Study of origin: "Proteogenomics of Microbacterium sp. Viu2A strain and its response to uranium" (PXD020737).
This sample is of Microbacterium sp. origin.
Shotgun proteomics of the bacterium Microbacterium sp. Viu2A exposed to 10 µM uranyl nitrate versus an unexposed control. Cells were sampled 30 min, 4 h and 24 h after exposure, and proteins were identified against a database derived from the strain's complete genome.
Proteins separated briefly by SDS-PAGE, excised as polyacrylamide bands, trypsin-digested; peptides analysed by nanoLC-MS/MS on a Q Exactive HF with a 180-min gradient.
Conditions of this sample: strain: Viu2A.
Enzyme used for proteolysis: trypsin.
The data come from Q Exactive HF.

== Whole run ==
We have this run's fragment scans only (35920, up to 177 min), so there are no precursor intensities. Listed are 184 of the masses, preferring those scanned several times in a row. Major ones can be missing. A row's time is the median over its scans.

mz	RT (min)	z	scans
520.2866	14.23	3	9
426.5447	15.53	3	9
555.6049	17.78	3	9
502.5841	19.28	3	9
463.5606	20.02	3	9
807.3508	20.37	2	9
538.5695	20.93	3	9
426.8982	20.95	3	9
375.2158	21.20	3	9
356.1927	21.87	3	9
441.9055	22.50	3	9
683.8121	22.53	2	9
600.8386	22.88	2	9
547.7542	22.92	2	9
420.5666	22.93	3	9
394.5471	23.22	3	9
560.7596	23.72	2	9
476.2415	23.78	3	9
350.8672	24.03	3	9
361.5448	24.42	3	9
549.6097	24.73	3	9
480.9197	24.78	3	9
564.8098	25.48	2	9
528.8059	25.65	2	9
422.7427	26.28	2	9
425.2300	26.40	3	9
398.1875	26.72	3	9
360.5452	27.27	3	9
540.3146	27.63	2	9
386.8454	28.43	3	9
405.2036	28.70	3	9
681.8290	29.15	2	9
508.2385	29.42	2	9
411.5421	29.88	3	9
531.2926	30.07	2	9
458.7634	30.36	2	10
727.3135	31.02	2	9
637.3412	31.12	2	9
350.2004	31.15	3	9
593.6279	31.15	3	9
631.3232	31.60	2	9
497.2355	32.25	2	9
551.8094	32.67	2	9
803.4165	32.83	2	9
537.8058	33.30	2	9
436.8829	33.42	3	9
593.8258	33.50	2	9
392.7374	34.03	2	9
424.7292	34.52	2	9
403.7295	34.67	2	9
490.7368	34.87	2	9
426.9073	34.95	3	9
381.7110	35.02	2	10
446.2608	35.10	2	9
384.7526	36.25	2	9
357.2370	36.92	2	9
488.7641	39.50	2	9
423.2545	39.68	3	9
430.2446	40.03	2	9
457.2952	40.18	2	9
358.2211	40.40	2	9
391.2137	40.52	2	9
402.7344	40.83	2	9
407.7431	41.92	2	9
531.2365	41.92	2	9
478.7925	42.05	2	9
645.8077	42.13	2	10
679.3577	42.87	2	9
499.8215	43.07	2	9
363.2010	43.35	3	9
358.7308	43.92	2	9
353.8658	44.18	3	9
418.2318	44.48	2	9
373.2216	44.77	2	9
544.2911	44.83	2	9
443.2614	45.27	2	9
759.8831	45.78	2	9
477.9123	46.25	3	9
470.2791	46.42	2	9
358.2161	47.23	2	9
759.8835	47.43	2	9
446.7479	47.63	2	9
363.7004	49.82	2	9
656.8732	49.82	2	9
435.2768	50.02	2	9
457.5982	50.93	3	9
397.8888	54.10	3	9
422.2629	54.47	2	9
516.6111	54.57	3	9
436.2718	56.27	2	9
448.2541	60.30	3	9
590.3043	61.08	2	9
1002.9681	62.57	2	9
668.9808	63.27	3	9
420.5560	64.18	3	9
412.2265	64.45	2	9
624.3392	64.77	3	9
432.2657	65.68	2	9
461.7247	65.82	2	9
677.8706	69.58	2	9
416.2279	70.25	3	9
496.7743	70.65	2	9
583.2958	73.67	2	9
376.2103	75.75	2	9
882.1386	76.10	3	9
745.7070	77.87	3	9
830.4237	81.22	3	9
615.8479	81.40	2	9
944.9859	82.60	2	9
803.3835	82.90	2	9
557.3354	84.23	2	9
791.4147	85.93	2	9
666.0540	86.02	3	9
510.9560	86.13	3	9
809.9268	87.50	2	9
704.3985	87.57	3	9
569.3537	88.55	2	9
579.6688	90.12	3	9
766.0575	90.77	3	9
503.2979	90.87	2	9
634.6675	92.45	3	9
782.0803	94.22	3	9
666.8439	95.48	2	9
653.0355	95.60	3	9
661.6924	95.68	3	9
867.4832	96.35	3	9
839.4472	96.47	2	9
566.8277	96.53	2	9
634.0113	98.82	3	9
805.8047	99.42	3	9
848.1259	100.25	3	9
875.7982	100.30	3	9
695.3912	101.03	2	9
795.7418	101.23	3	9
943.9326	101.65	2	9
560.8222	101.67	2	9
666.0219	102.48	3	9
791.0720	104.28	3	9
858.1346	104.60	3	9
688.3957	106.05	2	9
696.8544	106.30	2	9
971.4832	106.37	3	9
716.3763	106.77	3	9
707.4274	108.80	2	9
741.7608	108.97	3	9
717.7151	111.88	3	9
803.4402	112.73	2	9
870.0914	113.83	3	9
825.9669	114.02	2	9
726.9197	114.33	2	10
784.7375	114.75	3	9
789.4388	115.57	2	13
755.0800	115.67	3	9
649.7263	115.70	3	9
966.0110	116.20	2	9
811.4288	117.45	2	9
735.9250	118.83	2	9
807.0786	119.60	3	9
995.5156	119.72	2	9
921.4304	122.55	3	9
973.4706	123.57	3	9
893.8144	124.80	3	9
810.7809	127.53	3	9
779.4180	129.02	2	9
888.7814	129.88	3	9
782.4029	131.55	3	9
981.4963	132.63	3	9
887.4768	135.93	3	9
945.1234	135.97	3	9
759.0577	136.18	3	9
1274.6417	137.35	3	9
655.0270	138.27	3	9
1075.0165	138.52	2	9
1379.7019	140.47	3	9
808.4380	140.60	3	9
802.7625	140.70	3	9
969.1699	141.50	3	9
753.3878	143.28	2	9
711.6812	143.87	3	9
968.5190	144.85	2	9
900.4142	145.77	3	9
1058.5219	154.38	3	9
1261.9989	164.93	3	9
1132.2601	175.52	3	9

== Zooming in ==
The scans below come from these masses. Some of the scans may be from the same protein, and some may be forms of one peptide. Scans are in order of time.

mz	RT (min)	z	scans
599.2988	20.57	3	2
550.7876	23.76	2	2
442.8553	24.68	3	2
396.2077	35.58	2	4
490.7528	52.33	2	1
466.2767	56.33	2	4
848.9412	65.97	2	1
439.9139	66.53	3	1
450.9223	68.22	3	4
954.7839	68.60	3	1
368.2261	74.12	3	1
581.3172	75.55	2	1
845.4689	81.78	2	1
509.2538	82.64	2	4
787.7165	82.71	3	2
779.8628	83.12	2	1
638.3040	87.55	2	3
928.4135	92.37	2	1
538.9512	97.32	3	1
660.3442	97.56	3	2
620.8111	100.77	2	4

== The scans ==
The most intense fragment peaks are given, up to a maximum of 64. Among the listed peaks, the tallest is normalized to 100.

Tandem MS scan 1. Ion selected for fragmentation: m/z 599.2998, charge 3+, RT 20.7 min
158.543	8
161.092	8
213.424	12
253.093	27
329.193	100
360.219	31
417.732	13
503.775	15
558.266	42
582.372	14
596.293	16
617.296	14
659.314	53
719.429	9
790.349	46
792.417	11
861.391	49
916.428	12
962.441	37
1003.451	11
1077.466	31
Peptide: RKPTVHDTAMTGGDGPR (confidence 0.99)
Source protein: 3,4-dihydroxyphenylacetate 2,3-dioxygenase (hpaD, A0ACD4B909, Microbacterium maritypicum)
Peak labels:
  253.093 internal HD
  329.193 y3
  360.219 b6(2+)
  417.732 b7(2+)
  503.775 b9(2+)
  558.266 y6
  582.372 b5
  659.314 y7
  719.429 b6
  790.349 y8
  861.391 y9
  962.441 y10
  1077.466 y11

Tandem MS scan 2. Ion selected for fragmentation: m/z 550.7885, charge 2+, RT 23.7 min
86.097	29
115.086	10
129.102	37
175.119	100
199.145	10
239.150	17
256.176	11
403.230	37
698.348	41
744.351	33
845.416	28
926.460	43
Peptide: VRTPEDLDR (confidence 0.99)
Source protein: 3,4-dihydroxyphenylacetate 2,3-dioxygenase (hpaD, A0ACD4B909, Microbacterium maritypicum)
Peak labels:
  86.097 immonium L/I
  175.119 y1
  239.150 b2-NH3
  256.176 b2
  403.230 y3
  698.348 b6
  744.351 y6
  926.460 b8

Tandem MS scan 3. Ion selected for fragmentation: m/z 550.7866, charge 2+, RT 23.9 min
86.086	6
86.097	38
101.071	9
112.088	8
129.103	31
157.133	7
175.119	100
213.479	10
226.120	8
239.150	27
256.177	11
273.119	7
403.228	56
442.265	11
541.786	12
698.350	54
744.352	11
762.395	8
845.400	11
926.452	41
Same precursor as scan 2 and at about the same time. Shared peaks include scan 2's b2, b6, b8, y1, y3 and y6.
Peptide: VRTPEDLDR (confidence 0.99)
Source protein: 3,4-dihydroxyphenylacetate 2,3-dioxygenase (hpaD, A0ACD4B909, Microbacterium maritypicum)
Peak labels:
  86.097 immonium L/I
  112.088 immonium R-NH3
  175.119 y1
  239.150 b2-NH3
  256.177 b2
  273.119 y2-NH3
  403.228 y3
  541.786 p-H2O(2+)
  698.350 b6
  744.352 y6
  845.400 y7
  926.452 b8

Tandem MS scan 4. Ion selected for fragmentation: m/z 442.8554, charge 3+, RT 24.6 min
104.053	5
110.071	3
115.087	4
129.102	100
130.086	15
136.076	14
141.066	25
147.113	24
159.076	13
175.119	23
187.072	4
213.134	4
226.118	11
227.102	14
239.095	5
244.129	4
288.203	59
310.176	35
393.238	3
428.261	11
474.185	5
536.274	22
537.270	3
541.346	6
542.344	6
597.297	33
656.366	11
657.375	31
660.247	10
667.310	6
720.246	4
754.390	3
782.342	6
Peptide: ADDDKDMPEYK (confidence 0.99)
Source protein: 3,4-dihydroxyphenylacetate 2,3-dioxygenase (hpaD, A0ACD4B909, Microbacterium maritypicum)
Peak labels:
  104.053 immonium M
  129.102 y1-H2O
  130.086 y1-NH3
  136.076 immonium Y
  147.113 y1
  159.076 a2
  187.072 b2
  310.176 y2
  474.185 internal DDDK
  536.274 y4
  660.247 b6
  667.310 y5
  782.342 y6

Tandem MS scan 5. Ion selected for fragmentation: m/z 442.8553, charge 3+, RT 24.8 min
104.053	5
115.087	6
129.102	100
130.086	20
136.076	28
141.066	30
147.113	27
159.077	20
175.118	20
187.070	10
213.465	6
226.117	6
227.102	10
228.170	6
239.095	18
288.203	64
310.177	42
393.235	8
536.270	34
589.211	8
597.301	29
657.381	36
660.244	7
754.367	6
Same precursor as scan 4 and at about the same time. The peaks in common include that scan's b2, b6, y1, y2 and y4.
Peptide: ADDDKDMPEYK (confidence 0.99)
Source protein: 3,4-dihydroxyphenylacetate 2,3-dioxygenase (hpaD, A0ACD4B909, Microbacterium maritypicum)
Peak labels:
  104.053 immonium M
  129.102 y1-H2O
  130.086 y1-NH3
  136.076 immonium Y
  147.113 y1
  159.077 a2
  187.070 b2
  310.177 y2
  536.270 y4
  660.244 b6

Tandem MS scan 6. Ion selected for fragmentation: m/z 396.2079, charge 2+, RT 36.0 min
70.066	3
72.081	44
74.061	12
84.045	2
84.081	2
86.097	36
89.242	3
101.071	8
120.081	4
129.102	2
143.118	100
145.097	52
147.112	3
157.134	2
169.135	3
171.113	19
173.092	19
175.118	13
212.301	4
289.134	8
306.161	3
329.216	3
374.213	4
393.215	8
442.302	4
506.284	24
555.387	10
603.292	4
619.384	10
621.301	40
Peptide: AVDSLMR (confidence 0.90)
Source protein: 30S ribosomal protein S10 (rpsJ, A0ACD4B4C1, Microbacterium maritypicum)
Peak labels:
  72.081 immonium V
  86.097 immonium L/I
  143.118 a2
  171.113 b2
  175.118 y1
  289.134 y2-NH3
  306.161 y2
  506.284 y4
  603.292 y5-H2O
  621.301 y5

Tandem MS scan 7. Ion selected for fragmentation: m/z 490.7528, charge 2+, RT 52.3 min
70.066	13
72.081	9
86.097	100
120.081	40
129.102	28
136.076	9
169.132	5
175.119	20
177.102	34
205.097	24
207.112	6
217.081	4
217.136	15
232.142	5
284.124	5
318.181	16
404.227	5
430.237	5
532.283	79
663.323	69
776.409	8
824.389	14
Peptide: GFIMGATAGR (confidence 0.99)
Source protein: Pyruvate dehydrogenase (Acetyl-transferring), homodimeric type (aceE, A0ACD4BAR4, Microbacterium maritypicum)
Peak labels:
  86.097 immonium L/I
  120.081 immonium F
  175.119 y1
  177.102 a2
  205.097 b2
  232.142 y2
  318.181 b3
  404.227 y4
  532.283 y6
  663.323 y7
  776.409 y8

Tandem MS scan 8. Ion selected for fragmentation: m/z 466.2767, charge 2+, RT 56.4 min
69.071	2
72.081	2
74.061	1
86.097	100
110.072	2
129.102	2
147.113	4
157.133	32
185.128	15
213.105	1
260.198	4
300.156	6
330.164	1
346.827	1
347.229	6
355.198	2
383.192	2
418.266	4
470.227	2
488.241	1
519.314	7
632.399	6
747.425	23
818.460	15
Peptide: IADLTASLK (confidence 0.99)
Source protein: Alanine--tRNA ligase (alaS, A0A4Y4BA70, Microbacterium maritypicum)
Peak labels:
  74.061 immonium T
  86.097 immonium L/I
  129.102 y1-H2O
  147.113 y1
  157.133 a2
  185.128 b2
  260.198 y2
  300.156 b3
  330.164 internal DLT
  347.229 y3
  418.266 y4
  519.314 y5
  632.399 y6
  747.425 y7
  818.460 y8

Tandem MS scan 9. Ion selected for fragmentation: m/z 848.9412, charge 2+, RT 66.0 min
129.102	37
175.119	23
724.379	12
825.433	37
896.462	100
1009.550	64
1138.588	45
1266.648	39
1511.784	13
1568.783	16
Peptide: KGSGTQEIATTMAFVR (confidence 0.99)
Source protein: Pyruvate dehydrogenase (Acetyl-transferring), homodimeric type (aceE, A0ACD4BAR4, Microbacterium maritypicum)
Peak labels:
  175.119 y1
  724.379 y6
  825.433 y7
  896.462 y8
  1009.550 y9
  1138.588 y10
  1266.648 y11
  1568.783 y15

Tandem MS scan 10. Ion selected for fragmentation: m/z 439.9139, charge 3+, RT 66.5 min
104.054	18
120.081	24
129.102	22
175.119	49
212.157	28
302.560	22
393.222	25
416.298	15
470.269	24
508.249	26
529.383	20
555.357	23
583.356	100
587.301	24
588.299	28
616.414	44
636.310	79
Peptide: RIEALVGADAFR (confidence 0.99)
Source protein: Alanine--tRNA ligase (alaS, A0A4Y4BA70, Microbacterium maritypicum)
Peak labels:
  120.081 immonium F
  175.119 y1
  393.222 y3
  470.269 b4
  508.249 y4
  555.357 a5
  583.356 b5
  636.310 y6

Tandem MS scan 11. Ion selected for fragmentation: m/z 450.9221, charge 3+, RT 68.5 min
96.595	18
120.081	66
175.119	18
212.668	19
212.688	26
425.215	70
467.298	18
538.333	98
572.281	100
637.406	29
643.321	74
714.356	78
Peptide: KGPIAAVAAFSYR (confidence 0.99)
Source protein: 3,4-dihydroxyphenylacetate 2,3-dioxygenase (hpaD, A0ACD4B909, Microbacterium maritypicum)
Peak labels:
  120.081 immonium F
  175.119 y1
  425.215 y3
  467.298 b5
  538.333 b6
  572.281 y4
  637.406 b7
  643.321 y5
  714.356 y6

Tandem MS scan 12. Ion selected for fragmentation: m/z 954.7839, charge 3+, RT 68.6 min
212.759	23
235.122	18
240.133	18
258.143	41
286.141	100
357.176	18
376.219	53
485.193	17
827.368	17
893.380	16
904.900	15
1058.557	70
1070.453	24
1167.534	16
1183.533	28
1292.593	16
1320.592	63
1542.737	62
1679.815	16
Peptide: DGLAADEHNFLHPEEEPHTAYLTQK (confidence 0.90)
Source protein: Pyruvate dehydrogenase (Acetyl-transferring), homodimeric type (aceE, A0ACD4BAR4, Microbacterium maritypicum)
Peak labels:
  258.143 a3
  286.141 b3
  357.176 b4
  376.219 y3
  1058.557 y9
  1070.453 b10
  1183.533 b11
  1292.593 a12
  1320.592 b12
  1542.737 y13
  1679.815 y14

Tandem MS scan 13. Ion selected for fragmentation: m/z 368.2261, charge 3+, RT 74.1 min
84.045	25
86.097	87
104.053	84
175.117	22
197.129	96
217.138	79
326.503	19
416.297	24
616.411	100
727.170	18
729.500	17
Peptide: EIMLSLLKR (confidence 0.98)
Source protein: Pyruvate dehydrogenase (Acetyl-transferring), homodimeric type (aceE, A0ACD4BAR4, Microbacterium maritypicum)
Peak labels:
  84.045 immonium E-H2O
  86.097 immonium L/I
  104.053 immonium M
  175.117 y1
  416.297 y3
  616.411 y5
  729.500 y6

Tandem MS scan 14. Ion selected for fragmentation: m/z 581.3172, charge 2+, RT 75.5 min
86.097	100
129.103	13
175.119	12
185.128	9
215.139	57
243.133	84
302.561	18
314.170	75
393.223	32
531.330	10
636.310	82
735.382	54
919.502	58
Compared with scan 10, this peptide measures about 156.10 Da lighter. Shared peaks include scan 10's y1, y3 and y6. Shifted by that mass: scan 10's b4 to 314.170 (b3 here).
Peptide: IEALVGADAFR (confidence 0.99)
Source protein: Alanine--tRNA ligase (alaS, A0A4Y4BA70, Microbacterium maritypicum)
Peak labels:
  86.097 immonium L/I
  175.119 y1
  185.128 internal AL
  215.139 a2
  243.133 b2
  314.170 b3
  393.223 y3
  636.310 y6
  735.382 y7
  919.502 y9

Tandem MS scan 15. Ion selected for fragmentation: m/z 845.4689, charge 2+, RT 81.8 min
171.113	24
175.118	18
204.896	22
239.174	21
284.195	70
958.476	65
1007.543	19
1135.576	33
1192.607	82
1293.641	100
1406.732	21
Peptide: VAIITGGASGIGFATAQR (confidence 0.90)
Source protein: 3-oxoacyl-ACP reductase (NMQ05_13315, A0ACD4B3B4, Microbacterium maritypicum)
Peak labels:
  171.113 b2
  175.118 y1
  284.195 b3
  1007.543 y10
  1135.576 y12
  1192.607 y13
  1293.641 y14
  1406.732 y15

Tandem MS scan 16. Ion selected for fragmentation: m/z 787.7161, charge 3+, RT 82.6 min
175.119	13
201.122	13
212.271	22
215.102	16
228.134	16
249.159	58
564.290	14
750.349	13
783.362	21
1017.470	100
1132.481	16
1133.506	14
Peptide: VDVQSIITSASQDPHSYEASAR (confidence 0.60)
Source protein: Zinc ABC transporter substrate-binding protein (NMQ05_17380, A0ACD4B568, Microbacterium maritypicum), if the peptide is right
Peak labels:
  175.119 y1
  201.122 internal SI
  215.102 b2
  228.134 internal VQ
  783.362 y7
  1017.470 y9
  1132.481 y10

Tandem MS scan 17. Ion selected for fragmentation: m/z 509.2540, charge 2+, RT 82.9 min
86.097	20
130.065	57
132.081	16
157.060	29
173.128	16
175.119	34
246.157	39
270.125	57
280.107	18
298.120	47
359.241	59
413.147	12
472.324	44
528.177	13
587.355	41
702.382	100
Peptide: EWDDLLAR (confidence 0.99)
Source protein: Pyruvate dehydrogenase (Acetyl-transferring), homodimeric type (aceE, A0ACD4BAR4, Microbacterium maritypicum)
Peak labels:
  86.097 immonium L/I
  175.119 y1
  246.157 y2
  298.120 b2-H2O
  359.241 y3
  413.147 b3-H2O
  472.324 y4
  528.177 b4-H2O
  587.355 y5
  702.382 y6

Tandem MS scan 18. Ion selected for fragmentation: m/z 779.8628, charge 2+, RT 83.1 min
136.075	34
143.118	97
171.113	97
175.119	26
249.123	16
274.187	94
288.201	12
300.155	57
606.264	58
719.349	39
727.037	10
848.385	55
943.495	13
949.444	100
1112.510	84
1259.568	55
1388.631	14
Peptide: AVEFYTELGC(+57.02)DVR (confidence 0.99)
Source protein: 3,4-dihydroxyphenylacetate 2,3-dioxygenase (hpaD, A0ACD4B909, Microbacterium maritypicum)
Peak labels:
  136.075 immonium Y
  143.118 a2
  171.113 b2
  175.119 y1
  274.187 y2
  300.155 b3
  606.264 y5
  719.349 y6
  848.385 y7
  949.444 y8
  1112.510 y9
  1259.568 y10
  1388.631 y11

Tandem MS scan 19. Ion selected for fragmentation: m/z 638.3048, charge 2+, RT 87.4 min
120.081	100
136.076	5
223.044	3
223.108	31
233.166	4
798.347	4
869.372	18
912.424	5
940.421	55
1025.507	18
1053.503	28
Peptide: YRYDEAAALFG (confidence 0.90)
Source protein: 6-phosphofructokinase (NMQ05_10515, A0ACD4B289, Microbacterium maritypicum)
Peak labels:
  120.081 immonium F
  136.076 immonium Y
  223.108 y2
  798.347 b6
  869.372 b7
  912.424 a8
  940.421 b8
  1025.507 a9
  1053.503 b9

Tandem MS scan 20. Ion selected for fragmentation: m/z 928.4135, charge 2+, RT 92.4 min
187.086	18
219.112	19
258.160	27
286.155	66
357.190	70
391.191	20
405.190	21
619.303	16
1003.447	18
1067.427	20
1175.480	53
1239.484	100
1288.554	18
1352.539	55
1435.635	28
Peptide: VWAFLGDGEM(+15.99)DEVESR (confidence 0.90)
Source protein: Pyruvate dehydrogenase (Acetyl-transferring), homodimeric type (aceE, A0ACD4BAR4, Microbacterium maritypicum)
Peak labels:
  219.112 internal AF
  258.160 a2
  286.155 b2
  357.190 b3
  391.191 y3
  405.190 internal WAF
  619.303 y5
  1067.427 y9
  1175.480 y11-CH4SO
  1239.484 y11
  1288.554 y12-CH4SO
  1352.539 y12
  1435.635 y13-CH4SO

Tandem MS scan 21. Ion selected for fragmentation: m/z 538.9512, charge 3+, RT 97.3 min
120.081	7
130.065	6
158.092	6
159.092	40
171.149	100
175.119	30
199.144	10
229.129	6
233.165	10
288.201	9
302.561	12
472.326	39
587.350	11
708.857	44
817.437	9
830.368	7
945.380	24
Compared with scan 17, the neutral mass is about 597.34 Da heavier. The peaks in common include scan 17's y1, y4 and y5.
Peptide: VVWGREWDDLLAR (confidence 0.90)
Source protein: Pyruvate dehydrogenase (Acetyl-transferring), homodimeric type (aceE, A0ACD4BAR4, Microbacterium maritypicum)
Peak labels:
  158.092 y1-NH3
  159.092 immonium W
  171.149 a2
  175.119 y1
  199.144 b2
  229.129 y2-NH3
  472.326 y4
  587.350 y5
  708.857 y11(2+)

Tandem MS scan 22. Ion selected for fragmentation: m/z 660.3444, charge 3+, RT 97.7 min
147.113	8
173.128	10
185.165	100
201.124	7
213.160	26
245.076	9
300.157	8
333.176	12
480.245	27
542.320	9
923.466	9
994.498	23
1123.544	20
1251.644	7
Peptide: IVSLDEAKEAGAMALFGEK (confidence 0.90)
Source protein: Alanine--tRNA ligase (alaS, A0A4Y4BA70, Microbacterium maritypicum)
Peak labels:
  147.113 y1
  173.128 internal SL-CO
  185.165 a2
  201.124 internal SL
  213.160 b2
  245.076 internal DE
  333.176 y3
  480.245 y4
  923.466 y9
  994.498 y10
  1123.544 y11
  1251.644 y12

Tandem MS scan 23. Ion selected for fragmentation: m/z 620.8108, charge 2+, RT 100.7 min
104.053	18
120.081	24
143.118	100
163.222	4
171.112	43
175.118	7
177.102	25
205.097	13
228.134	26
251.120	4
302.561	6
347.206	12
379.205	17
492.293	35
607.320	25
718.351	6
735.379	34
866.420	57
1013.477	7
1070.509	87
Peptide: AVGFMQDLGFR (confidence 0.99)
Source protein: 3,4-dihydroxyphenylacetate 2,3-dioxygenase (hpaD, A0ACD4B909, Microbacterium maritypicum)
Peak labels:
  104.053 immonium M
  120.081 immonium F
  143.118 a2
  171.112 b2
  175.118 y1
  177.102 internal GF-CO
  205.097 internal GF
  228.134 b3
  379.205 y3
  492.293 y4
  607.320 y5
  718.351 y6-NH3
  735.379 y6
  866.420 y7
  1013.477 y8
  1070.509 y9

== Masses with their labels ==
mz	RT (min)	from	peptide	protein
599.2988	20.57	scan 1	RKPTVHDTAMTGGDGPR	hpaD
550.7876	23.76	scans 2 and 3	VRTPEDLDR	hpaD
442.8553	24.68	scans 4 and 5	ADDDKDMPEYK	hpaD
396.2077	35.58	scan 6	AVDSLMR	rpsJ
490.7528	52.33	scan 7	GFIMGATAGR	aceE
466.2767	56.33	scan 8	IADLTASLK	alaS
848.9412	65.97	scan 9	KGSGTQEIATTMAFVR	aceE
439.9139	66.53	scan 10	RIEALVGADAFR	alaS
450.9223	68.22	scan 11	KGPIAAVAAFSYR	hpaD
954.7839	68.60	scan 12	DGLAADEHNFLHPEEEPHTAYLTQK	aceE
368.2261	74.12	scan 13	EIMLSLLKR	aceE
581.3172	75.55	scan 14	IEALVGADAFR	alaS
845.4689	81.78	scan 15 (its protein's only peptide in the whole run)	VAIITGGASGIGFATAQR	3-oxoacyl-ACP reductase (A0ACD4B3B4) (rests on one peptide)
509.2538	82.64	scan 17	EWDDLLAR	aceE
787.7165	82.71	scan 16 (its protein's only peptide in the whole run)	VDVQSIITSASQDPHSYEASAR (uncertain)	Zinc ABC transporter substrate-binding protein (A0ACD4B568), if the peptide is right (rests on one peptide)
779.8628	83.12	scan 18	AVEFYTELGC(+57.02)DVR	hpaD
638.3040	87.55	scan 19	YRYDEAAALFG	6-phosphofructokinase (A0ACD4B289)
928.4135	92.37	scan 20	VWAFLGDGEM(+15.99)DEVESR	aceE
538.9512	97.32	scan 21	VVWGREWDDLLAR	aceE
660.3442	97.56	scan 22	IVSLDEAKEAGAMALFGEK	alaS
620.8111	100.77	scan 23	AVGFMQDLGFR	hpaD

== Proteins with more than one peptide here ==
- Scans 1, 2, 3, 4, 5, 11, 18 and 23: 6 peptides of 3,4-dihydroxyphenylacetate 2,3-dioxygenase (hpaD, A0ACD4B909, Microbacterium maritypicum). These scans cover residues 91-125, 189-199, 218-234 and 367-377 of its 387 residues.
- Scans 7, 9, 12, 13, 17, 20 and 21: 7 peptides of Pyruvate dehydrogenase (Acetyl-transferring), homodimeric type (aceE, A0ACD4BAR4, Microbacterium maritypicum). These scans cover residues 42-50, 233-248, 301-313, 498-513, 634-643 and 783-807 of its 908 residues.
- Scans 8, 10, 14 and 22: 4 peptides of Alanine--tRNA ligase (alaS, A0A4Y4BA70, Microbacterium maritypicum). These scans cover residues 637-655, 702-713 and 740-748 of its 886 residues.